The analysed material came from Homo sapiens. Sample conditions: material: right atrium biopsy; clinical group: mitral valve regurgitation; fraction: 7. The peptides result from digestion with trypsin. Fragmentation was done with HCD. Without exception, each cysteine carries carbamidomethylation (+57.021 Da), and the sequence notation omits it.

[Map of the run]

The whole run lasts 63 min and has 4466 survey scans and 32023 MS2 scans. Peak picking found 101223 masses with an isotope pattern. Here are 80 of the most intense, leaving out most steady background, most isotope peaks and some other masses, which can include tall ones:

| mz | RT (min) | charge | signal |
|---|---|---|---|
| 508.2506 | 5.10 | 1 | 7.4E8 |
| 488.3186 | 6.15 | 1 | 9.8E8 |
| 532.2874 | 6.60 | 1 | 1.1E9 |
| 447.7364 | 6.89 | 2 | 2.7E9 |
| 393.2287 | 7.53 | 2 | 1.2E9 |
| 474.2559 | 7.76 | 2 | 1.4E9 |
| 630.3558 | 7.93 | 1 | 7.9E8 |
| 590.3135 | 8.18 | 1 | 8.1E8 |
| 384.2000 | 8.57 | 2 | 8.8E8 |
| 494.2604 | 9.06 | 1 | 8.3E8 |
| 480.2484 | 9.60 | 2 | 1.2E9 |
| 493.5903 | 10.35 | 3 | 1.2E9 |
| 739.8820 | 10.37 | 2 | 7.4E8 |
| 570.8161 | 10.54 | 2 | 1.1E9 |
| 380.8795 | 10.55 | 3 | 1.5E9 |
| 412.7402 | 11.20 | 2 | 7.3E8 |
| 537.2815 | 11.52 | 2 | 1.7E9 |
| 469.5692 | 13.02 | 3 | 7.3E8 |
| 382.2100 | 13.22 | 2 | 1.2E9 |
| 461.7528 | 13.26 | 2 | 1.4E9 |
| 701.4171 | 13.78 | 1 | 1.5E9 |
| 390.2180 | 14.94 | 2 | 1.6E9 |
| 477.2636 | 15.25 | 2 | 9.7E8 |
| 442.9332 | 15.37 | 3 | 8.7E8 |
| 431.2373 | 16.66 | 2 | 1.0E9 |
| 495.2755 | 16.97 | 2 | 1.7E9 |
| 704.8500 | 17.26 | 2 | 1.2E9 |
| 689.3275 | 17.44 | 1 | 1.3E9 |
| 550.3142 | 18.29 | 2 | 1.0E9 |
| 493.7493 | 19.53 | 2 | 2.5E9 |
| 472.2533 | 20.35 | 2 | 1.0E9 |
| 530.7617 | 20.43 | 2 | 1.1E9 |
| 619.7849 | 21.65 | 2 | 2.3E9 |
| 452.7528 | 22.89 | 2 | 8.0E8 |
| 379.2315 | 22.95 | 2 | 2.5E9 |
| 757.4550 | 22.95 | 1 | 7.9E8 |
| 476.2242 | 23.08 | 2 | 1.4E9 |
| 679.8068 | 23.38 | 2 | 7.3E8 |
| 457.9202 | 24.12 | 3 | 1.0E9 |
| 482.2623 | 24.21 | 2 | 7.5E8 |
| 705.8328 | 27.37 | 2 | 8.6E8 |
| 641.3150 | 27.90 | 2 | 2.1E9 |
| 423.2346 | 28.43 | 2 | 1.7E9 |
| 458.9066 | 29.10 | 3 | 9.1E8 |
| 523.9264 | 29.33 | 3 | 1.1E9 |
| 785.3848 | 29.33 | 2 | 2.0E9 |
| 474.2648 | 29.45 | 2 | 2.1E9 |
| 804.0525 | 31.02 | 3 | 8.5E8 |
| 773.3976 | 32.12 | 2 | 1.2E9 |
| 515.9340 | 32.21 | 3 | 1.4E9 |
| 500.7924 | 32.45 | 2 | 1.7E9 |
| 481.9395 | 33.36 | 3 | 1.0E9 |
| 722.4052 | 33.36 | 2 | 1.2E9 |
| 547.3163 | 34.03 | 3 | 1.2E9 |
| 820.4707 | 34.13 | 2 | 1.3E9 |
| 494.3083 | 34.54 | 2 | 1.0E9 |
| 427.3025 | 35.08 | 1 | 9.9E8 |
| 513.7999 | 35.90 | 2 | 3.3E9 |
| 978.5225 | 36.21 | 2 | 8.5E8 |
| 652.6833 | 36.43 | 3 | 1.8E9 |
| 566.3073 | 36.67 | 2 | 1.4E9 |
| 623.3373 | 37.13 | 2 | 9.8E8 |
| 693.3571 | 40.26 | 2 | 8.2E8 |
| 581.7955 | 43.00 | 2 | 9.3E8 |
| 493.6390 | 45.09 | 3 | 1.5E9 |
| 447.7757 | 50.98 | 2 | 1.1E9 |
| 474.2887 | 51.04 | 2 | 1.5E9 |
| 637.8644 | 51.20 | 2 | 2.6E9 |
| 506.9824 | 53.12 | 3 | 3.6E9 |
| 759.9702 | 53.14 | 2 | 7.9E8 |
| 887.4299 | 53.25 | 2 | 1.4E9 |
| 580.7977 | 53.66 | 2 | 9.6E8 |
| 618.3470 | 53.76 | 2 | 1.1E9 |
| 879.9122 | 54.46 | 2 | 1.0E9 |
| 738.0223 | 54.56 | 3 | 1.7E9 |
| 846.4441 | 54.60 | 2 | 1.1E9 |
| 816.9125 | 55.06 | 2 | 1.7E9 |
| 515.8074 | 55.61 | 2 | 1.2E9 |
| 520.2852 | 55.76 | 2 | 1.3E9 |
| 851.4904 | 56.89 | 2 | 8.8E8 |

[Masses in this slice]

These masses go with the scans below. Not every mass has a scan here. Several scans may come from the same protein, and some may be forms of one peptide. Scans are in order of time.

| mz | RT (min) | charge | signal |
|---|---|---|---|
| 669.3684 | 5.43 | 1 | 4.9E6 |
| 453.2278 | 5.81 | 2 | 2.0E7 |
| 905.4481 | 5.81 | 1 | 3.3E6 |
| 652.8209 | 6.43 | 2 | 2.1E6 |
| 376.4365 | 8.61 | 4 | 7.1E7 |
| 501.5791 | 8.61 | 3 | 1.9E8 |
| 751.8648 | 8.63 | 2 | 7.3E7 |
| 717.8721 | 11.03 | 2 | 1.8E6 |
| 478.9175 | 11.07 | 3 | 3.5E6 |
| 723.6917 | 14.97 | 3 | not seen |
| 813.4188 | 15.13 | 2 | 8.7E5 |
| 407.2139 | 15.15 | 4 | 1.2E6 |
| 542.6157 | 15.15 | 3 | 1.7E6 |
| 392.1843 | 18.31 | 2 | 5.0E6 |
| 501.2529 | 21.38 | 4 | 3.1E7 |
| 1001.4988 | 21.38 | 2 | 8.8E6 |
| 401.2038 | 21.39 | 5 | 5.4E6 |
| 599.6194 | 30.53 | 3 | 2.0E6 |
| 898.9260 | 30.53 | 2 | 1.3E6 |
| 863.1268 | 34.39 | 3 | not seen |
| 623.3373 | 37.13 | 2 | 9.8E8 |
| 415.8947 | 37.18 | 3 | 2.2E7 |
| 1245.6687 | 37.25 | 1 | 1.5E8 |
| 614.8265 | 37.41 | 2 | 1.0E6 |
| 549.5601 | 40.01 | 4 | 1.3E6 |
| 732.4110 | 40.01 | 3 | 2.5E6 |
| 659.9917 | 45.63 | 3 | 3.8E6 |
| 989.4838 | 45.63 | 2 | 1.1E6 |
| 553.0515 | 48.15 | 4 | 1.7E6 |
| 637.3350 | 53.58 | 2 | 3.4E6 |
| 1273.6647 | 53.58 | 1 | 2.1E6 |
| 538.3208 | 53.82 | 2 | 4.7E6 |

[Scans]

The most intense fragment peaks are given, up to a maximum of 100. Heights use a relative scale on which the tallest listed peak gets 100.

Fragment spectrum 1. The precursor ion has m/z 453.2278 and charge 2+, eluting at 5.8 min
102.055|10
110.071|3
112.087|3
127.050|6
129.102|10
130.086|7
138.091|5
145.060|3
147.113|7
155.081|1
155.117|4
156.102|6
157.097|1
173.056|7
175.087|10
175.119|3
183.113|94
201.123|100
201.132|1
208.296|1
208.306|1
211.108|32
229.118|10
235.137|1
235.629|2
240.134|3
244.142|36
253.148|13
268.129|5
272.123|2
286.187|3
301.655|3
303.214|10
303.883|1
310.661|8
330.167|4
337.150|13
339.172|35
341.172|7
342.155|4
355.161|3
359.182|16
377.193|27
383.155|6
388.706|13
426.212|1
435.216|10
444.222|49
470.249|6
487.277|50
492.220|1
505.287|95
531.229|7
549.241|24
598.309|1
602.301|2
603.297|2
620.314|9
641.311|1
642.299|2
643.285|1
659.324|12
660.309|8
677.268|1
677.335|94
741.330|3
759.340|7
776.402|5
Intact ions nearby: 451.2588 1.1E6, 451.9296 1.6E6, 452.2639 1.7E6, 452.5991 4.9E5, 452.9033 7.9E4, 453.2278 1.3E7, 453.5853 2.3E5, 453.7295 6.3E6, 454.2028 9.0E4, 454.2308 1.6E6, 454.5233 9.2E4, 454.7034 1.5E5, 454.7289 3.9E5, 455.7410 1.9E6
Annotated peaks:
mz,ion
147.113,y1
303.214,y2
505.287,y3
620.314,y4
310.661,y4(2+)
677.335,y5
339.172,y5(2+)
776.402,y6
388.706,y6(2+)
229.118,b2
759.340,b6
129.102,y1-H2O
130.086,y1-NH3
286.187,y2-NH3
487.277,y3-H2O
602.301,y4-H2O
301.655,y4-H2O(2+)
659.324,y5-H2O
660.309,y5-NH3
330.167,y5-H2O(2+)
211.108,b2-H2O
268.129,b3-H2O
383.155,b4-H2O
741.330,b6-H2O
102.055,a1
201.123,a2
444.222,precursor-H2O(2+)
145.060,internal GD-CO
157.097,internal VG
173.056,internal GD
272.123,internal VGD
359.182,internal W[+15.9949]R
531.229,internal GDW[+15.9949]R
112.087,imm(R-NH3)
Best match: EVGDW[+15.9949]RK, probability 0.90
Source protein: Troponin I, cardiac muscle (TNNI3, P19429) (or a close relative)

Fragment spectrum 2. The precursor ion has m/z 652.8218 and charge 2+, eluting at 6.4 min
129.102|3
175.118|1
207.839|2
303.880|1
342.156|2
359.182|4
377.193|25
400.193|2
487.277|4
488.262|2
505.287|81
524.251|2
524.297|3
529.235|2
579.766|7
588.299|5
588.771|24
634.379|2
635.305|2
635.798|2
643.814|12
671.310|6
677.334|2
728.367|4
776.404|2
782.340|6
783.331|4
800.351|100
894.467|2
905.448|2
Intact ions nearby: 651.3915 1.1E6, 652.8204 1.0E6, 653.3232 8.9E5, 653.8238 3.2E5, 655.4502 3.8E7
Relative to scan 1, the neutral mass is about 399.19 Da heavier. The peaks in common include scan 1's y3, y5 and y6. Shifted by that mass, divided by the ion's charge: scan 1's y6(2+) to 588.299 (y9(2+) here).
Annotated peaks:
mz,ion
505.287,y3
677.334,y5
776.404,y6
905.448,y7
588.299,y9(2+)
400.193,b3
529.235,b4
800.351,b7
579.766,b9(2+)
129.102,y1-H2O
487.277,y3-H2O
488.262,y3-NH3
782.340,b7-H2O
783.331,b7-NH3
643.814,precursor-H2O(2+)
359.182,internal W[+15.9949]R
Best match: ENREVGDW[+15.9949]RK, probability 0.75 or none of these, probability 0.25
Source protein: Troponin I, cardiac muscle (TNNI3, P19429), if the peptide is right

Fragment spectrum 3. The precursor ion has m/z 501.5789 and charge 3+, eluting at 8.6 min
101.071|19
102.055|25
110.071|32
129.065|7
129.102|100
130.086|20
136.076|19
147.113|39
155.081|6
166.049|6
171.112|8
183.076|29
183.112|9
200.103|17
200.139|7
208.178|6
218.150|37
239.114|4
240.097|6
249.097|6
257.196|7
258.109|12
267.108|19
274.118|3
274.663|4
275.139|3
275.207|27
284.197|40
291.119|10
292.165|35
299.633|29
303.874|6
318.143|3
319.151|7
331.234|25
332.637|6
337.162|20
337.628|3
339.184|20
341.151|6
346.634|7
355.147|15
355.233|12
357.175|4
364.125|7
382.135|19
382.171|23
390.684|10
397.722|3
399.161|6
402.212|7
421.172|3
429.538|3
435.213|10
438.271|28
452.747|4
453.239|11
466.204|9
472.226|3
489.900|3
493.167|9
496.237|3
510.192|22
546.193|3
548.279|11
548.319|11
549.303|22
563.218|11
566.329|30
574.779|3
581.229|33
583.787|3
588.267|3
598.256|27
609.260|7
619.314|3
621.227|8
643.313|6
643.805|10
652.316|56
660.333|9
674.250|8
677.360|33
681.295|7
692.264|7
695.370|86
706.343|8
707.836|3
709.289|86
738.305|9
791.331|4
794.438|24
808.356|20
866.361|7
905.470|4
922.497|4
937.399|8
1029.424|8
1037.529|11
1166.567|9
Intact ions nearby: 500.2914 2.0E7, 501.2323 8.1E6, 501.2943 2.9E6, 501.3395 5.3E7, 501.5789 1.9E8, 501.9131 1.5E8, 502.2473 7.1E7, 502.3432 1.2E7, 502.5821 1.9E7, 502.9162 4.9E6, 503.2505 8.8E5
Annotated peaks:
mz,ion
147.113,y1
275.207,y2
438.271,y3
566.329,y4
695.370,y5
794.438,y6
397.722,y6(2+)
922.497,y7
1037.529,y8
1166.567,y9
583.787,y9(2+)
652.316,y10(2+)
435.213,y10(3+)
200.103,b2
337.162,b3
466.204,b4
581.229,b5
291.119,b5(2+)
709.289,b6
355.147,b6(2+)
808.356,b7
937.399,b8
129.102,y1-H2O
130.086,y1-NH3
257.196,y2-H2O
548.319,y4-H2O
549.303,y4-NH3
677.360,y5-H2O
339.184,y5-H2O(2+)
905.470,y7-NH3
452.747,y7-H2O(2+)
453.239,y7-NH3(2+)
574.779,y9-H2O(2+)
643.313,y10-H2O(2+)
643.805,y10-NH3(2+)
707.836,y11-NH3(2+)
183.076,b2-NH3
319.151,b3-H2O
563.218,b5-H2O
692.264,b6-NH3
346.634,b6-NH3(2+)
791.331,b7-NH3
681.295,a6
239.114,internal HE-CO
240.097,internal EQ-H2O
249.097,internal HE-H2O
258.109,internal EQ
267.108,internal HE
292.165,internal YK
357.175,internal QVE
364.125,internal HED-H2O
382.135,internal HED
421.172,internal EQY
510.192,internal QHED
101.071,imm(Q)
102.055,imm(E)
110.071,imm(H)
136.076,imm(Y)
Best match: AQHEDQVEQYKK, probability 0.99
Source protein: Prelamin-A/C (LMNA, P02545)

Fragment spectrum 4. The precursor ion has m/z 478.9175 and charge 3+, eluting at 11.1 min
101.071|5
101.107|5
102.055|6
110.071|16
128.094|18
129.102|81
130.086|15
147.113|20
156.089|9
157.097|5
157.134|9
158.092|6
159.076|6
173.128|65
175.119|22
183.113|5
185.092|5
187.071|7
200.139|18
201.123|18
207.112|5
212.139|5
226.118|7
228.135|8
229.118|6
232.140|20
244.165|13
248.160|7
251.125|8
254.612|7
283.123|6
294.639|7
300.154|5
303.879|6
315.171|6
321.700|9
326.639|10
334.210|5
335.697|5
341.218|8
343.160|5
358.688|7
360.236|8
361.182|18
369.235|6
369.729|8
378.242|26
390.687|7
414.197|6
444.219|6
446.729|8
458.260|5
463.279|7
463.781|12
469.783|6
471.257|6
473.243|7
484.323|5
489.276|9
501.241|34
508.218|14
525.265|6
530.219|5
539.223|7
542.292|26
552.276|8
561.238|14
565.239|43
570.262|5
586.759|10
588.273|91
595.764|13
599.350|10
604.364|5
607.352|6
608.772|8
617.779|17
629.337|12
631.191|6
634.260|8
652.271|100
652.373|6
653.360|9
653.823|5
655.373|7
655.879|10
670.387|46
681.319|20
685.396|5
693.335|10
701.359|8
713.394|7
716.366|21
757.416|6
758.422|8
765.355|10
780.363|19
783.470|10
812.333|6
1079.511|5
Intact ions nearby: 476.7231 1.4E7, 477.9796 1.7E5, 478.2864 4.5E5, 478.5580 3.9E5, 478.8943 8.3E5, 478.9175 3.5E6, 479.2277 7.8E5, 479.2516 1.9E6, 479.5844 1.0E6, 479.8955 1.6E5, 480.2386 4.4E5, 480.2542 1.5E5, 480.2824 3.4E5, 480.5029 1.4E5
Annotated peaks:
mz,ion
147.113,y1
360.236,y3
489.276,y4
693.335,y6
780.363,y7
390.687,y7(2+)
1079.511,y10
653.823,y12(2+)
471.257,b4
542.292,b5
655.373,b6
129.102,y1-H2O
130.086,y1-NH3
629.337,y6-CH4SO
716.366,y7-CH4SO
358.688,y7-CH4SO(2+)
226.118,b2-NH3
525.265,b5-NH3
101.107,a1
473.243,precursor-NH3(3+)
102.055,imm(E)
Best match: KNIDALSGM[+15.9949]EGRK, probability 0.90
Source protein: Troponin I, cardiac muscle (TNNI3, P19429)

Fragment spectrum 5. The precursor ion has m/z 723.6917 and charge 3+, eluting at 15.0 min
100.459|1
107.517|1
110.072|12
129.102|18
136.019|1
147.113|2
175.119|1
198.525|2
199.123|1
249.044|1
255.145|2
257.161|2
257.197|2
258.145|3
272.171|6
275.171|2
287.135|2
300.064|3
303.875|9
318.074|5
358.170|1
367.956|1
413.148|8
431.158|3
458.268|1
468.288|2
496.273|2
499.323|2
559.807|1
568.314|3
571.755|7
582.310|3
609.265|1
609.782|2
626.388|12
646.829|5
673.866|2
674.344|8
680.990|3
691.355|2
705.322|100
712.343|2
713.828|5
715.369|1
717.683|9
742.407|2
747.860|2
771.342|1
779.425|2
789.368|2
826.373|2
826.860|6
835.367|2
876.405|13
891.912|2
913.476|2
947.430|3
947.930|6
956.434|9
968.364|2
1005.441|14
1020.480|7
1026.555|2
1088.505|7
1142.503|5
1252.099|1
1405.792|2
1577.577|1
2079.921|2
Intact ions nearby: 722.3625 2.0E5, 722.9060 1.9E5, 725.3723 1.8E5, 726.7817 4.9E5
Annotated peaks:
mz,ion
175.119,y1
272.171,y2
458.268,y4
674.344,y6
789.368,y7
876.405,y8
1005.441,y9
1142.503,y10
571.755,y10(2+)
713.828,y13(2+)
771.342,y14(2+)
835.367,y15(2+)
891.912,y16(2+)
956.434,y17(2+)
1020.480,y18(2+)
257.197,b2
129.102,b2(2+)
499.323,b4
742.407,b6
913.476,b8
1026.555,b9
582.310,b10(2+)
646.829,b11(2+)
747.860,b13(2+)
255.145,y2-NH3
705.322,y13-NH3(2+)
826.373,y15-H2O(2+)
826.860,y15-NH3(2+)
947.430,y17-H2O(2+)
947.930,y17-NH3(2+)
717.683,precursor-NH3(3+)
258.145,internal KE
110.072,imm(H)
Best match: KKEIQN[+0.9840]GNLHESDSESVPR picked at isotope +1, probability 0.90
Source protein: Kinectin (KTN1, Q86UP2)

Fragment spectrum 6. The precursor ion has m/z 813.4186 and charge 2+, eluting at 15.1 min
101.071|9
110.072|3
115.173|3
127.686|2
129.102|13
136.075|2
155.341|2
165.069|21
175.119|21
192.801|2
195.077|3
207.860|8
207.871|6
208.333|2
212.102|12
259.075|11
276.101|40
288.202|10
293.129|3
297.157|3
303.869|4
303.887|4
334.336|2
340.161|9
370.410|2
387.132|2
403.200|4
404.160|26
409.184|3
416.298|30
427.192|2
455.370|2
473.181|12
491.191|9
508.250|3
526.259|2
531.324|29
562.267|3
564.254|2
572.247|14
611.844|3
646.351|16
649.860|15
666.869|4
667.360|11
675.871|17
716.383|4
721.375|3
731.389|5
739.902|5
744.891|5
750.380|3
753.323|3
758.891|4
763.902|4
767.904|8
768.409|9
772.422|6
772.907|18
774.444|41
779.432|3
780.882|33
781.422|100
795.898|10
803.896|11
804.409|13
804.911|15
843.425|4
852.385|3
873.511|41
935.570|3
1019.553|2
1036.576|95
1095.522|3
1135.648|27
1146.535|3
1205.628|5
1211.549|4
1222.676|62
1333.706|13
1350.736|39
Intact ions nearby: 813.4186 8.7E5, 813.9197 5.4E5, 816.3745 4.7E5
Annotated peaks:
mz,ion
175.119,y1
288.202,y2
416.298,y3
531.324,y4
646.351,y5
774.444,y6
873.511,y7
1036.576,y8
1135.648,y9
1222.676,y10
611.844,y10(2+)
1350.736,y11
675.871,y11(2+)
739.902,y12(2+)
276.101,b2
404.160,b3
491.191,b4
753.323,b6
852.385,b7
1095.522,b9
1019.553,y8-NH3
1333.706,y11-NH3
666.869,y11-H2O(2+)
667.360,y11-NH3(2+)
731.389,y12-NH3(2+)
212.102,b2-CH4SO
259.075,b2-NH3
340.161,b3-CH4SO
387.132,b3-NH3
427.192,b4-CH4SO
473.181,b4-H2O
526.259,b5-CH4SO
572.247,b5-H2O
1146.535,b10-CH4SO
781.422,precursor-CH4SO(2+)
804.409,precursor-H2O(2+)
804.911,precursor-NH3(2+)
101.071,imm(Q)
136.075,imm(Y)
Best match: M[+15.9949]QQSVYVKDDKIR, probability 0.99
Source protein: Kinectin (KTN1, Q86UP2)

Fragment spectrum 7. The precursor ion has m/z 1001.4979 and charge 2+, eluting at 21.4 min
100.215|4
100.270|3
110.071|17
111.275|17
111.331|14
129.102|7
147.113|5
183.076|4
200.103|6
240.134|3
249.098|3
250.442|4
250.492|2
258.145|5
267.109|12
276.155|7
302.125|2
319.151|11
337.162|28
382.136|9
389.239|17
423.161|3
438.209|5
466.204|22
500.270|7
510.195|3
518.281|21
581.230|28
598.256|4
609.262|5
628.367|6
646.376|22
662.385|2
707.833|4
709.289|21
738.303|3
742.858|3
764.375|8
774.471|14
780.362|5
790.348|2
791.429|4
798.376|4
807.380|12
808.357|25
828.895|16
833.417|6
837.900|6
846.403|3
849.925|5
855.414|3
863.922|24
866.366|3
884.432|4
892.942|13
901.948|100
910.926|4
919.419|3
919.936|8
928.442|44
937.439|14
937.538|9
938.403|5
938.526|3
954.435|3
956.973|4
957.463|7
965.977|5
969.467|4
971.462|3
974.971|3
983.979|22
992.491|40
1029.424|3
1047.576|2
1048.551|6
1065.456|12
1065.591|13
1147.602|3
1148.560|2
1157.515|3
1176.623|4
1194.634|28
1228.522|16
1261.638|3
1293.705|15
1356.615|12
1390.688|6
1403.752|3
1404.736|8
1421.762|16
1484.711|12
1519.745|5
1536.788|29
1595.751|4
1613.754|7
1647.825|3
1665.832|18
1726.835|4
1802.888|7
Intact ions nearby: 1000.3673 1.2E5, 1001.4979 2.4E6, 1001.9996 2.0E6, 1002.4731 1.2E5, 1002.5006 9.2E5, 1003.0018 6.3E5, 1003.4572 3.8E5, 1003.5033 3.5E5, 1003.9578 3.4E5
Compared with scan 3, this peptide measures about 499.27 Da heavier. Shared peaks include that scan's b2, b3, b4, b5, b6, b7 and y1. Moved by the same mass: that scan's y2 to 774.471 (y6 here), y3 to 937.538 (y7 here), y4 to 1065.591 (y8 here), y5 to 1194.634 (y9 here), y6 to 1293.705 (y10 here).
Annotated peaks:
mz,ion
147.113,y1
276.155,y2
389.239,y3
518.281,y4
646.376,y5
774.471,y6
937.538,y7
1065.591,y8
1194.634,y9
1293.705,y10
1421.762,y11
1536.788,y12
1665.832,y13
833.417,y13(2+)
1802.888,y14
901.948,y14(2+)
965.977,y15(2+)
200.103,b2
337.162,b3
466.204,b4
581.230,b5
709.289,b6
808.357,b7
1065.456,b9
1228.522,b10
1356.615,b11
1484.711,b12
742.858,b12(2+)
1613.754,b13
807.380,b13(2+)
1726.835,b14
863.922,b14(2+)
928.442,b15(2+)
129.102,y1-H2O
258.145,y2-H2O
500.270,y4-H2O
628.367,y5-H2O
1047.576,y8-H2O
1176.623,y9-H2O
1403.752,y11-H2O
1404.736,y11-NH3
1647.825,y13-H2O
892.942,y14-H2O(2+)
956.973,y15-H2O(2+)
957.463,y15-NH3(2+)
183.076,b2-NH3
319.151,b3-H2O
790.348,b7-H2O
1595.751,b13-H2O
798.376,b13-H2O(2+)
855.414,b14-NH3(2+)
919.936,b15-NH3(2+)
438.209,a4
780.362,a7
992.491,precursor-H2O(2+)
249.098,internal HE-H2O
267.109,internal HE
382.136,internal HED
510.195,internal QHED
110.071,imm(H)
Best match: AQHEDQVEQYKKELEK, probability 0.99
Source protein: Prelamin-A/C (LMNA, P02545)

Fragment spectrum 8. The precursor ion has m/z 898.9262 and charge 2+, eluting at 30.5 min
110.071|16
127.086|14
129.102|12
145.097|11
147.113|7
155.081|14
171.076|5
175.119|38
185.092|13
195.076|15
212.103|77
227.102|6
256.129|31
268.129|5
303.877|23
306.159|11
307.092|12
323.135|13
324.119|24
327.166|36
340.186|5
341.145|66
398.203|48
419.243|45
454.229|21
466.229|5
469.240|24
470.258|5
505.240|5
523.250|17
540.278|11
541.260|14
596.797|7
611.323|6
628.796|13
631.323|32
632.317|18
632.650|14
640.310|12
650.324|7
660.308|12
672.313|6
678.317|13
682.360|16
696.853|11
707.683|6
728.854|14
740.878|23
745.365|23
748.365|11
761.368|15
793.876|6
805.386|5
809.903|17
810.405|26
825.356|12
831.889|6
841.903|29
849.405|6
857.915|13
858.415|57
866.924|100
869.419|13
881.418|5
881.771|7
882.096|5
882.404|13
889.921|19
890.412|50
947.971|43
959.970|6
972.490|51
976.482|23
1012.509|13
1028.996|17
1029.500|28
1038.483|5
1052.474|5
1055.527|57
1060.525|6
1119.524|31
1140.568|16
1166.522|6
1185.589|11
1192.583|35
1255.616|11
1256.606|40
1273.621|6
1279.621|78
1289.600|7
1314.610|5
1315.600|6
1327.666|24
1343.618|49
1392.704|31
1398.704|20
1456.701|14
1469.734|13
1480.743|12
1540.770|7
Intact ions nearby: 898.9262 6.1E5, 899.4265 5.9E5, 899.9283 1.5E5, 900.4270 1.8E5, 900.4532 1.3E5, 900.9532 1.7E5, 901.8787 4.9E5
Annotated peaks:
mz,ion
175.119,y1
306.159,y2
419.243,y3
631.323,y5
745.365,y6
972.490,y8
1119.524,y9
628.796,y10(2+)
1343.618,y11
672.313,y11(2+)
1456.701,y12
728.854,y12(2+)
841.903,y14(2+)
212.103,b2
341.145,b3
454.229,b4
541.260,b5
678.317,b6
825.356,b7
1052.474,b9
1166.522,b10
1055.527,y9-CH4SO
1192.583,y10-CH4SO
596.797,y10-CH4SO(2+)
1279.621,y11-CH4SO
640.310,y11-CH4SO(2+)
1392.704,y12-CH4SO
696.853,y12-CH4SO(2+)
809.903,y14-CH4SO(2+)
195.076,b2-NH3
323.135,b3-H2O
324.119,b3-NH3
523.250,b5-H2O
660.308,b6-H2O
1314.610,b12-CH4SO
650.324,a6
866.924,precursor-CH4SO(2+)
889.921,precursor-H2O(2+)
890.412,precursor-NH3(2+)
340.186,internal PEI
110.071,imm(H)
810.405,y14-CH4SO(2+) isotope
Best match: NPEISHM[+15.9949]LNNPDIMR, probability 0.99
Source protein: Ubiquilin-1 (UBQLN1, Q9UMX0)

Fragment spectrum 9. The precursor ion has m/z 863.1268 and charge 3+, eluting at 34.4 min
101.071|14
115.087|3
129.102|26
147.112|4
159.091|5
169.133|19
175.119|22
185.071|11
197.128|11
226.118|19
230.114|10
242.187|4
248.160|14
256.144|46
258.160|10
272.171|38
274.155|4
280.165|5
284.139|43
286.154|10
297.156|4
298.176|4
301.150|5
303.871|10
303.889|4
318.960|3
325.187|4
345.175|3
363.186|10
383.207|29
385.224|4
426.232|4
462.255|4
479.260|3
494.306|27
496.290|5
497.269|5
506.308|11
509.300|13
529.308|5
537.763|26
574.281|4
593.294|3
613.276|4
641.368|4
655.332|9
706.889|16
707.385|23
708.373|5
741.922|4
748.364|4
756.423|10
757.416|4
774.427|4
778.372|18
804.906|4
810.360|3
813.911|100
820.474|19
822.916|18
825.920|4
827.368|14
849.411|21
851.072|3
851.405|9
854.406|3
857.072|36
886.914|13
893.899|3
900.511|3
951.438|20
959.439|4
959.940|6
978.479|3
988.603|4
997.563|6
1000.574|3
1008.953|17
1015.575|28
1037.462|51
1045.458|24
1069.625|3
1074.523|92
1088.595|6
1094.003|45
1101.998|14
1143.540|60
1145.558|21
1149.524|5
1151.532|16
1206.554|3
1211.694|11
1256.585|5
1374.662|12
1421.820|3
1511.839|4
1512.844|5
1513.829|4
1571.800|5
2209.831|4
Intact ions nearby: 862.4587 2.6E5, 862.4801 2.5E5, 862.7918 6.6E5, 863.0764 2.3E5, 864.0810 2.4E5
Annotated peaks:
mz,ion
147.112,y1
248.160,y2
363.186,y3
462.255,y4
593.294,y5
778.372,y7
849.411,y8
1074.523,y10
537.763,y10(2+)
1145.558,y11
1374.662,y13
242.187,b2
774.427,b8
1015.575,b10
1211.694,b12
1511.839,b15
756.423,b15(2+)
129.102,y1-H2O
345.175,y3-H2O
1256.585,y12-NH3
997.563,b10-H2O
280.165,internal PVT-H2O
297.156,internal QAP
298.176,internal PVT
301.150,internal TQA
325.187,internal QPV
426.232,internal SIQP
497.269,internal PVTQA
613.276,internal PQAGQM
101.071,imm(Q)
1512.844,b15 isotope
Best match: LKTVTSGSIQPVTQAPQAGQMVDTK picked at isotope +2, probability 0.99
Source protein: Rab11 family-interacting protein 5 (RAB11FIP5, Q9BXF6)

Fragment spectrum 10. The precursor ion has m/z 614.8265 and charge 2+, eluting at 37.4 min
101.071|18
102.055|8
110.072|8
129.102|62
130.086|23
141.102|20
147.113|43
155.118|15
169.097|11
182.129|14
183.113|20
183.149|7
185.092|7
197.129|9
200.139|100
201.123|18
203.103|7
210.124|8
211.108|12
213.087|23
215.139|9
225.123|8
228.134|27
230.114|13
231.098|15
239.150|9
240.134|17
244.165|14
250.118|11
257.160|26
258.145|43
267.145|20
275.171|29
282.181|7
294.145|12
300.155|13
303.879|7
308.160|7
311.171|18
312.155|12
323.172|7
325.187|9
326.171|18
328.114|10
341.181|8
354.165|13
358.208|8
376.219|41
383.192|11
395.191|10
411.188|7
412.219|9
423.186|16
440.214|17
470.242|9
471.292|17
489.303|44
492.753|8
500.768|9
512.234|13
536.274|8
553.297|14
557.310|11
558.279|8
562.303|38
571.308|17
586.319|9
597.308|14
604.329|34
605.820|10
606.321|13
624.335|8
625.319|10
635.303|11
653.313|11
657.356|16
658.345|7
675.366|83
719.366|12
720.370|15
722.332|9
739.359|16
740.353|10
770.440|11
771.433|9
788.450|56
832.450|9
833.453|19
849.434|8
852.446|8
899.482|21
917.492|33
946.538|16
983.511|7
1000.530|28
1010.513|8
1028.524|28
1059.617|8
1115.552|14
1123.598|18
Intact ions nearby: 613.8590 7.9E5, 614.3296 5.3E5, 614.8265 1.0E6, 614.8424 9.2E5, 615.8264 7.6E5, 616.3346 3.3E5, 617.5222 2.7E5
Annotated peaks:
mz,ion
147.113,y1
275.171,y2
376.219,y3
489.303,y4
604.329,y5
675.366,y6
788.450,y7
917.492,y8
211.108,b2
312.155,b3
625.319,b6
129.102,y1-H2O
130.086,y1-NH3
257.160,y2-H2O
258.145,y2-NH3
358.208,y3-H2O
471.292,y4-H2O
586.319,y5-H2O
657.356,y6-H2O
658.345,y6-NH3
770.440,y7-H2O
899.482,y8-H2O
1000.530,y9-H2O
500.768,y9-H2O(2+)
557.310,y10-H2O(2+)
294.145,b3-H2O
423.186,b4-H2O
536.274,b5-H2O
722.332,b7-H2O
183.113,a2
605.820,precursor-H2O(2+)
197.129,internal IT-H2O
203.103,internal TE-CO
213.087,internal TE-H2O
215.139,internal IT
230.114,internal TQ
231.098,internal TE
300.155,internal IAD
101.071,imm(Q)
102.055,imm(E)
606.321,precursor-H2O(2+) isotope
Best match: N[-17.0265]ITEIADLTQK, probability 0.55 or none of these, probability 0.45
Source protein: Troponin I, cardiac muscle (TNNI3, P19429), if the peptide is right

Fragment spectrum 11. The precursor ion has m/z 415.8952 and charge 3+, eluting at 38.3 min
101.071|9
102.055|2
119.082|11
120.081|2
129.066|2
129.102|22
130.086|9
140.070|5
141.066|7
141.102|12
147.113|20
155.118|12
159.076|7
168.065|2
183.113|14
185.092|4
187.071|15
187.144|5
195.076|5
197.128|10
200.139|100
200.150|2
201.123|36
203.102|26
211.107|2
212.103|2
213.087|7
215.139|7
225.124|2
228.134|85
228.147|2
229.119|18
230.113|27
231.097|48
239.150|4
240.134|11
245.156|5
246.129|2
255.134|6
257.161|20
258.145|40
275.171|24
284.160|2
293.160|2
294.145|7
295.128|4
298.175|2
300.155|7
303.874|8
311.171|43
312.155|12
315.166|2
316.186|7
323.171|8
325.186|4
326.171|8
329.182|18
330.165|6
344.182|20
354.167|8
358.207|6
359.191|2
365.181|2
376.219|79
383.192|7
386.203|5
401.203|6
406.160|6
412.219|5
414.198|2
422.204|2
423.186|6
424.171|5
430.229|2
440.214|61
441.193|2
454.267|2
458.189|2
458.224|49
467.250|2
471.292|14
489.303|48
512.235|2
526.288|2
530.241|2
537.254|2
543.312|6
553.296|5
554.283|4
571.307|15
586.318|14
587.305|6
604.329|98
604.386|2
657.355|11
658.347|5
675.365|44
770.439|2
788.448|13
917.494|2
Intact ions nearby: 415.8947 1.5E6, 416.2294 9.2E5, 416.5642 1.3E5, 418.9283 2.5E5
Annotated peaks:
mz,ion
147.113,y1
275.171,y2
376.219,y3
489.303,y4
245.156,y4(2+)
604.329,y5
675.365,y6
788.448,y7
917.494,y8
228.134,b2
329.182,b3
458.224,b4
571.307,b5
129.102,y1-H2O
130.086,y1-NH3
257.161,y2-H2O
258.145,y2-NH3
358.207,y3-H2O
359.191,y3-NH3
471.292,y4-H2O
586.318,y5-H2O
587.305,y5-NH3
657.355,y6-H2O
770.439,y7-H2O
211.107,b2-NH3
311.171,b3-H2O
312.155,b3-NH3
440.214,b4-H2O
441.193,b4-NH3
553.296,b5-H2O
554.283,b5-NH3
200.139,a2
430.229,a4
543.312,a5
159.076,internal AD-CO
187.071,internal AD
187.144,internal IT-CO
197.128,internal IT-H2O
201.123,internal DL-CO
203.102,internal TE-CO
212.103,internal TQ-H2O
213.087,internal TE-H2O
215.139,internal IT
229.119,internal DL
230.113,internal TQ
231.097,internal TE
300.155,internal IAD
326.171,internal ITE-H2O
330.165,internal DLT
344.182,internal ITE
401.203,internal ADLT
101.071,imm(Q)
102.055,imm(E)
Best match: NITEIADLTQK, probability 0.99
Source protein: Troponin I, cardiac muscle (TNNI3, P19429)

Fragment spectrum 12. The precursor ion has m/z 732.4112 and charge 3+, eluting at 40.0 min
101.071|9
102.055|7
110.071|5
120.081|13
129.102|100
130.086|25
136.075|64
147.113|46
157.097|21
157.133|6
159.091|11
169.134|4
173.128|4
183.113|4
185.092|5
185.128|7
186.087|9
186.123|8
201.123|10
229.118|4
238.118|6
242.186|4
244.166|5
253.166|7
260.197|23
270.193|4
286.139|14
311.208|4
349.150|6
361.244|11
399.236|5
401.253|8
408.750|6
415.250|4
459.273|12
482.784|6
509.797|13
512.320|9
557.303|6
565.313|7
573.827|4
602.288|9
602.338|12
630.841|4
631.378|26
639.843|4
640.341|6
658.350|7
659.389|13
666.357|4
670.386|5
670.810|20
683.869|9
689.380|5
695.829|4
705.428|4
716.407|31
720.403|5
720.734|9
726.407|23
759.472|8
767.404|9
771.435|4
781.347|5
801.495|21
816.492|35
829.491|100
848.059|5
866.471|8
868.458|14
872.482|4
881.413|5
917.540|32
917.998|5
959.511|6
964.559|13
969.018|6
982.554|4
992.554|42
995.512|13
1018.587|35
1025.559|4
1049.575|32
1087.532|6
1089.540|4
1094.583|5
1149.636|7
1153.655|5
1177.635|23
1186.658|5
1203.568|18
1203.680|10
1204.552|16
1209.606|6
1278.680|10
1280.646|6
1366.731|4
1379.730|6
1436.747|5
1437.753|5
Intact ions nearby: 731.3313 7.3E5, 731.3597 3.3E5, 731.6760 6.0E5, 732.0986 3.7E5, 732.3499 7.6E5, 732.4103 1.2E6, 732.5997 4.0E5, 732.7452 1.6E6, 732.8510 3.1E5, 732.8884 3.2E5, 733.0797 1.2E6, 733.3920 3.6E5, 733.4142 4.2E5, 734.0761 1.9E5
Annotated peaks:
mz,ion
147.113,y1
260.197,y2
361.244,y3
631.378,y6
759.472,y7
816.492,y8
408.750,y8(2+)
917.540,y9
459.273,y9(2+)
1018.587,y10
509.797,y10(2+)
573.827,y11(2+)
602.338,y12(2+)
1366.731,y13
683.869,y13(2+)
270.193,b2
399.236,b3
512.320,b4
659.389,b5
716.407,b6
829.491,b7
415.250,b7(2+)
992.554,b8
1049.575,b9
1177.635,b10
1278.680,b11
639.843,b11(2+)
1379.730,b12
1436.747,b13
868.458,b16(2+)
917.998,b17(2+)
129.102,y1-H2O
130.086,y1-NH3
242.186,y2-H2O
565.313,y11-NH3(2+)
253.166,b2-NH3
630.841,b11-H2O(2+)
959.511,b18-H2O(2+)
801.495,a7
964.559,a8
1149.636,a10
726.407,precursor-H2O(3+)
173.128,internal VT-CO
183.113,internal VT-H2O
186.087,internal GQ
186.123,internal GK
201.123,internal VT
349.150,internal YGQ
101.071,imm(Q)
102.055,imm(E)
120.081,imm(F)
136.075,imm(Y)
640.341,b11(2+) isotope
1437.753,b13 isotope
Best match: LREIFGLYGQTTGKGNVTLK, probability 0.99
Source protein: Small COPII coat GTPase SAR1A (SAR1A, Q9NR31)

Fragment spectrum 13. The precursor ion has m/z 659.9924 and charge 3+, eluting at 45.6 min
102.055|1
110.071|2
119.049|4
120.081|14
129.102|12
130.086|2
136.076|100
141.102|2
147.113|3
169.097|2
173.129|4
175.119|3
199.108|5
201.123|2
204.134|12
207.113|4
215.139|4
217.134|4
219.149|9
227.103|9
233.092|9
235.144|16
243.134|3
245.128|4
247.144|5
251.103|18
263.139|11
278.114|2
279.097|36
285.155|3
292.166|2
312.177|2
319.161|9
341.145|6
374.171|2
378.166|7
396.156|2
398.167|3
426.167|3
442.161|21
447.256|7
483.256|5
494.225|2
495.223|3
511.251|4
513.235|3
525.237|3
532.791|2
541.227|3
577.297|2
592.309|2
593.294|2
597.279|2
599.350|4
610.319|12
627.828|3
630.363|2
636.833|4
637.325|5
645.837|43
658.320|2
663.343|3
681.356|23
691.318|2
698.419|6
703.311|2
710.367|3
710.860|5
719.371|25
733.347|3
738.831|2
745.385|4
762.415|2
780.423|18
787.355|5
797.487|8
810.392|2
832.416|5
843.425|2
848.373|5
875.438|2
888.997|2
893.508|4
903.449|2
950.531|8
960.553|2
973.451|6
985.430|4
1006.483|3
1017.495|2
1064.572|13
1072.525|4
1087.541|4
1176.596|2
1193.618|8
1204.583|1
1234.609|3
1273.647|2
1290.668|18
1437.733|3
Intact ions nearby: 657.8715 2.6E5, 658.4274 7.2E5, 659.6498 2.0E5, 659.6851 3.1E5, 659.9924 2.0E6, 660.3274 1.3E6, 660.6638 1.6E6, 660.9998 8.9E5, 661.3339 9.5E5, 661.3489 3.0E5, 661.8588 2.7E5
Annotated peaks:
mz,ion
147.113,y1
204.134,y2
319.161,y3
447.256,y4
610.319,y5
681.356,y6
780.423,y7
893.508,y8
950.531,y9
1064.572,y10
532.791,y10(2+)
1193.618,y11
1290.668,y12
645.837,y12(2+)
1437.733,y13
719.371,y13(2+)
279.097,b2
442.161,b3
541.227,b4
129.102,y1-H2O
130.086,y1-NH3
592.309,y5-H2O
593.294,y5-NH3
663.343,y6-H2O
762.415,y7-H2O
1176.596,y11-NH3
1273.647,y12-NH3
636.833,y12-H2O(2+)
637.325,y12-NH3(2+)
710.367,y13-H2O(2+)
710.860,y13-NH3(2+)
251.103,a2
513.235,a4
199.108,internal PE-CO
217.134,internal FP-CO
219.149,internal VF-CO
227.103,internal PE
235.144,internal YV-CO
245.128,internal FP
247.144,internal VF
263.139,internal YV
285.155,internal NGL
292.166,internal YK
341.145,internal PEN
374.171,internal FPE
378.166,internal DYV
398.167,internal PENG
511.251,internal PENGL
525.237,internal DYVF
102.055,imm(E)
120.081,imm(F)
136.076,imm(Y)
Best match: YDYVFPENGLVAYKDGK, probability 0.99
Source protein: Phosphomannomutase 2 (PMM2, O15305)

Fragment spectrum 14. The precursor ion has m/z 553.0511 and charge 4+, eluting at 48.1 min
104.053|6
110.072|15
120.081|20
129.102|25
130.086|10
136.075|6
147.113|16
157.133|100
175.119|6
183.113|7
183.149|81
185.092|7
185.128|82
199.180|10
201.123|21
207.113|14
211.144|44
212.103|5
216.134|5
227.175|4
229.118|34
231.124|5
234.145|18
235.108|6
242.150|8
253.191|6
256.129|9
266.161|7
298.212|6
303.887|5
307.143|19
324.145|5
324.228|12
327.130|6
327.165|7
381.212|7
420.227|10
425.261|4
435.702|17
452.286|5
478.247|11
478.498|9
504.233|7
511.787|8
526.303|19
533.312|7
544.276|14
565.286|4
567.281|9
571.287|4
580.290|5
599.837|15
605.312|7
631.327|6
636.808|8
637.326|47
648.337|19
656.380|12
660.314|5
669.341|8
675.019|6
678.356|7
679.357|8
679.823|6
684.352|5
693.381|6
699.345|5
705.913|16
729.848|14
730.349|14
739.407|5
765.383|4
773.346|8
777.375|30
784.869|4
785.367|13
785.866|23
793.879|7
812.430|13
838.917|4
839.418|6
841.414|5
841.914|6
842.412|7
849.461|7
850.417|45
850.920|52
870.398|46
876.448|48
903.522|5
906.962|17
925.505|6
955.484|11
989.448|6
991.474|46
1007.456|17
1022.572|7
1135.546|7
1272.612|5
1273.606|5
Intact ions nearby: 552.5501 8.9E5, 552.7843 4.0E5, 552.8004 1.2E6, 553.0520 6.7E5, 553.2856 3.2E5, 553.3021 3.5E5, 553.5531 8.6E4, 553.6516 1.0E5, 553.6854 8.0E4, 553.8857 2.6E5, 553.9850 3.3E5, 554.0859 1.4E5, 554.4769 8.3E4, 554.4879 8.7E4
Annotated peaks:
mz,ion
147.113,y1
234.145,y2
381.212,y3
544.276,y4
773.346,y6
870.398,y7
435.702,y7(2+)
1007.456,y8
504.233,y8(2+)
1135.546,y9
1272.612,y10
636.808,y10(2+)
729.848,y11(2+)
793.879,y12(2+)
850.417,y13(2+)
567.281,y13(3+)
906.962,y14(2+)
955.484,y15(2+)
637.326,y15(3+)
478.247,y15(4+)
675.019,y16(3+)
185.128,b2
298.212,b3
129.102,y1-H2O
130.086,y1-NH3
216.134,y2-H2O
989.448,y8-H2O
784.869,y12-H2O(2+)
785.367,y12-NH3(2+)
841.414,y13-H2O(2+)
157.133,a2
183.149,internal LP-CO
199.180,internal LL-CO
207.113,internal FS-CO
211.144,internal LP
212.103,internal PN
227.175,internal LL
235.108,internal FS
242.150,internal LQ
266.161,internal HK
324.145,internal WH
324.228,internal LLP
327.130,internal PND
452.286,internal PILQ
565.286,internal LQWH
110.072,imm(H)
120.081,imm(F)
136.075,imm(Y)
478.498,y15(4+) isotope
730.349,y11(2+) isotope
785.866,y12-NH3(2+) isotope
841.914,y13-H2O(2+) isotope
842.412,y13-H2O(2+) 2nd isotope
850.920,y13(2+) isotope
1273.606,y10 isotope
Best match: ALLPILQWHKHPNDYFSK picked at isotope +2, probability 0.99
Source protein: [Pyruvate dehydrogenase [acetyl-transferring]]-phosphatase 1, mitochondrial (PDP1, Q9P0J1)

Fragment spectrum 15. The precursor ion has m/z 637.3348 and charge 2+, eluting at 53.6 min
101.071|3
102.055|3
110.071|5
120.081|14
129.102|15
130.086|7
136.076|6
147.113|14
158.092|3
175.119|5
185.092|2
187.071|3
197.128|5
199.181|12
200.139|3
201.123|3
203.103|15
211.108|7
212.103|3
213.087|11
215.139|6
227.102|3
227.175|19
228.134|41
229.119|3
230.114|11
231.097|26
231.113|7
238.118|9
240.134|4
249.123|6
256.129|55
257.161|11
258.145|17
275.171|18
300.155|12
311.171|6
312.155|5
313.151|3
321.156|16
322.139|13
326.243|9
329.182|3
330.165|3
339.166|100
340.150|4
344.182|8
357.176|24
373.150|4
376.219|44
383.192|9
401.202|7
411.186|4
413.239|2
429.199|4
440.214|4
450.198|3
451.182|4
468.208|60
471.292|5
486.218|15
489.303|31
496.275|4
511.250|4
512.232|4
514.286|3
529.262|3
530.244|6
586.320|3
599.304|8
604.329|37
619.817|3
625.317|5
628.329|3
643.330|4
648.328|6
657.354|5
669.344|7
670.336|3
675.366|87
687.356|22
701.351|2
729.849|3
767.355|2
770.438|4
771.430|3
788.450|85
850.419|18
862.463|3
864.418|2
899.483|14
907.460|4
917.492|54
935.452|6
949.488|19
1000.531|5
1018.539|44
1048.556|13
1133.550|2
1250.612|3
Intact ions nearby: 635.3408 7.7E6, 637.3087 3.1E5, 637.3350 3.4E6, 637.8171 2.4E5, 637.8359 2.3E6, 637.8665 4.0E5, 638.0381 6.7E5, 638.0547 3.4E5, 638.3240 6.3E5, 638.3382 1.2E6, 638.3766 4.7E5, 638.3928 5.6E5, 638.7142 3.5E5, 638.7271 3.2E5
Compared with scan 11, the neutral mass is about 27.99 Da heavier. Shared peaks include scan 11's y1, y2, y3, y4, y5, y6, y7 and y8. Shifted by that mass: that scan's b2 to 256.129, b3 to 357.176, b4 to 486.218, b5 to 599.304.
Annotated peaks:
mz,ion
147.113,y1
275.171,y2
376.219,y3
489.303,y4
604.329,y5
675.366,y6
788.450,y7
917.492,y8
1018.539,y9
256.129,b2
357.176,b3
486.218,b4
599.304,b5
670.336,b6
129.102,y1-H2O
130.086,y1-NH3
257.161,y2-H2O
258.145,y2-NH3
471.292,y4-H2O
586.320,y5-H2O
657.354,y6-H2O
770.438,y7-H2O
771.430,y7-NH3
899.483,y8-H2O
1000.531,y9-H2O
238.118,b2-H2O
339.166,b3-H2O
340.150,b3-NH3
468.208,b4-H2O
767.355,b7-H2O
228.134,a2
329.182,a3
628.329,precursor-H2O(2+)
187.071,internal AD
197.128,internal IT-H2O
201.123,internal DL-CO
203.103,internal TE-CO
212.103,internal TQ-H2O
213.087,internal TE-H2O
215.139,internal IT
229.119,internal DL
230.114,internal TQ
231.097,internal TE
300.155,internal IAD
312.155,internal DLT-H2O
330.165,internal DLT
344.182,internal ITE
401.202,internal ADLT
413.239,internal IADL
429.199,internal EIAD
101.071,imm(Q)
102.055,imm(E)
Best match: [+27.9949]-NITEIADLTQK, probability 0.90
Source protein: Troponin I, cardiac muscle (TNNI3, P19429)

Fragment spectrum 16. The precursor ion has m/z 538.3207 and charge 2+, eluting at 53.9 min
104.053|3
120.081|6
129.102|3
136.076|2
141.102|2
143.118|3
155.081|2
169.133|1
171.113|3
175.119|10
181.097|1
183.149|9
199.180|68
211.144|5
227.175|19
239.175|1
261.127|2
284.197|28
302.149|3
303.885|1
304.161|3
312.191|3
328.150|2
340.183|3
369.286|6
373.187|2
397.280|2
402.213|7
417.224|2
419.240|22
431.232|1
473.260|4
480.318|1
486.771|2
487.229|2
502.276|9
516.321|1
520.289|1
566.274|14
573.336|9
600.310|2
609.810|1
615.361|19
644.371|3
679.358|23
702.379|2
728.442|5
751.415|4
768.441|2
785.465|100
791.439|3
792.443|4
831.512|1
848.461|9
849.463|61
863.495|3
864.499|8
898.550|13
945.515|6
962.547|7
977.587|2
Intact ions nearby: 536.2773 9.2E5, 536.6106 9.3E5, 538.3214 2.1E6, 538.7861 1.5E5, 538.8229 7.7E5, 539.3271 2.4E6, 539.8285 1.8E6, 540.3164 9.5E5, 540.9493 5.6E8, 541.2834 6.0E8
Annotated peaks:
mz,ion
175.119,y1
419.240,y3
566.274,y4
679.358,y5
340.183,y5(2+)
792.443,y6
849.463,y7
962.547,y8
227.175,b2
284.197,b3
397.280,b4
402.213,y3-NH3
502.276,y4-CH4SO
615.361,y5-CH4SO
728.442,y6-CH4SO
785.465,y7-CH4SO
898.550,y8-CH4SO
945.515,y8-NH3
473.260,y8-NH3(2+)
199.180,a2
369.286,a4
143.118,internal LG-CO
171.113,internal LG
261.127,internal LM[+15.9949]
431.232,internal GLLM[+15.9949]
104.053,imm(M)
120.081,imm(F)
Best match: LLGLLM[+15.9949]PFR, probability 0.99
Source protein: [Pyruvate dehydrogenase [acetyl-transferring]]-phosphatase 1, mitochondrial (PDP1, Q9P0J1)

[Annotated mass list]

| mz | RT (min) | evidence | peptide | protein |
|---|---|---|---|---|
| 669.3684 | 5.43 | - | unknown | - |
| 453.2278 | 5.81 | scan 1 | EVGDW[+15.9949]RK | TNNI3 (or a close relative) |
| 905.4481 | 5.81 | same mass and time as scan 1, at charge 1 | EVGDW[+15.9949]RK | TNNI3 (or a close relative) |
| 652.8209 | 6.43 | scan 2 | ENREVGDW[+15.9949]RK (uncertain) | TNNI3, if the peptide is right |
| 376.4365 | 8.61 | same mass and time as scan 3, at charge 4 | AQHEDQVEQYKK | LMNA |
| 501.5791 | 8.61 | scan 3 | AQHEDQVEQYKK | LMNA |
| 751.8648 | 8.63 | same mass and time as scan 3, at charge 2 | AQHEDQVEQYKK | LMNA |
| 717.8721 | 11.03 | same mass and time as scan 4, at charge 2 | KNIDALSGM[+15.9949]EGRK | TNNI3 |
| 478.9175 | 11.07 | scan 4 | KNIDALSGM[+15.9949]EGRK | TNNI3 |
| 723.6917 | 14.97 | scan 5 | KKEIQN[+0.9840]GNLHESDSESVPR picked at isotope +1 | KTN1 |
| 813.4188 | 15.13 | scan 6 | M[+15.9949]QQSVYVKDDKIR | KTN1 |
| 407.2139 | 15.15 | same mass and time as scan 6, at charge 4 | M[+15.9949]QQSVYVKDDKIR | KTN1 |
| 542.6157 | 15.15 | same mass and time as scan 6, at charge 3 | M[+15.9949]QQSVYVKDDKIR | KTN1 |
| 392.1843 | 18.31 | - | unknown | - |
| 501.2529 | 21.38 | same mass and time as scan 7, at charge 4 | AQHEDQVEQYKKELEK | LMNA |
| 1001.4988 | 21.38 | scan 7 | AQHEDQVEQYKKELEK | LMNA |
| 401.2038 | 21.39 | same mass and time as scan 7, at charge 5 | AQHEDQVEQYKKELEK | LMNA |
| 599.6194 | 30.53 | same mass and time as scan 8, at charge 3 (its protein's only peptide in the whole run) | NPEISHM[+15.9949]LNNPDIMR | UBQLN1 (rests on one peptide) |
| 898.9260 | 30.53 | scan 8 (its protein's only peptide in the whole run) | NPEISHM[+15.9949]LNNPDIMR | UBQLN1 (rests on one peptide) |
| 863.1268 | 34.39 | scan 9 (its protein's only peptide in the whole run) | LKTVTSGSIQPVTQAPQAGQMVDTK picked at isotope +2 | RAB11FIP5 (rests on one peptide) |
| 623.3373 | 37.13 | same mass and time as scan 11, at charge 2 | NITEIADLTQK | TNNI3 |
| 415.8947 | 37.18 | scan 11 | NITEIADLTQK | TNNI3 |
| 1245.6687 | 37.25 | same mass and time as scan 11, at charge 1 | NITEIADLTQK | TNNI3 |
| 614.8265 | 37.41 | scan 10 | N[-17.0265]ITEIADLTQK (uncertain) | TNNI3, if the peptide is right |
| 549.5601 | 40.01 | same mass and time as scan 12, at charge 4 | LREIFGLYGQTTGKGNVTLK | SAR1A |
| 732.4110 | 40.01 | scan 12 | LREIFGLYGQTTGKGNVTLK | SAR1A |
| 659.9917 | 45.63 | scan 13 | YDYVFPENGLVAYKDGK | PMM2 |
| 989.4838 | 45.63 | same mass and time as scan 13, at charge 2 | YDYVFPENGLVAYKDGK | PMM2 |
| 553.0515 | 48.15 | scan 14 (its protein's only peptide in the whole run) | ALLPILQWHKHPNDYFSK picked at isotope +2 | PDP1 (rests on one peptide) |
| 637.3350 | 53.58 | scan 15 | [+27.9949]-NITEIADLTQK | TNNI3 |
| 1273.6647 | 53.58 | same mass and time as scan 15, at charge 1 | [+27.9949]-NITEIADLTQK | TNNI3 |
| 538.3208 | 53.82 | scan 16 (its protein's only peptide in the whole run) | LLGLLM[+15.9949]PFR | PDP1 (rests on one peptide) |

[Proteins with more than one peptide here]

- Scans 1, 4, 11 and 15: 3 peptides of Troponin I, cardiac muscle (TNNI3, P19429). These scans cover residues 121-131 and 187-205 of its 210 residues. 1 of the peptides could also come from a close relative. Scans 2 and 10 may belong here too.
- Scans 3 and 7: 2 peptides of Prelamin-A/C (LMNA, P02545). These scans cover residues 250-265 of its 664 residues.
- Scans 5 and 6: 2 peptides of Kinectin (KTN1, Q86UP2). These scans cover residues 64-82 and 671-683 of its 1357 residues.
- Scans 14 and 16: 2 peptides of [Pyruvate dehydrogenase [acetyl-transferring]]-phosphatase 1, mitochondrial (PDP1, Q9P0J1). These scans cover residues 185-202 and 343-351 of its 537 residues.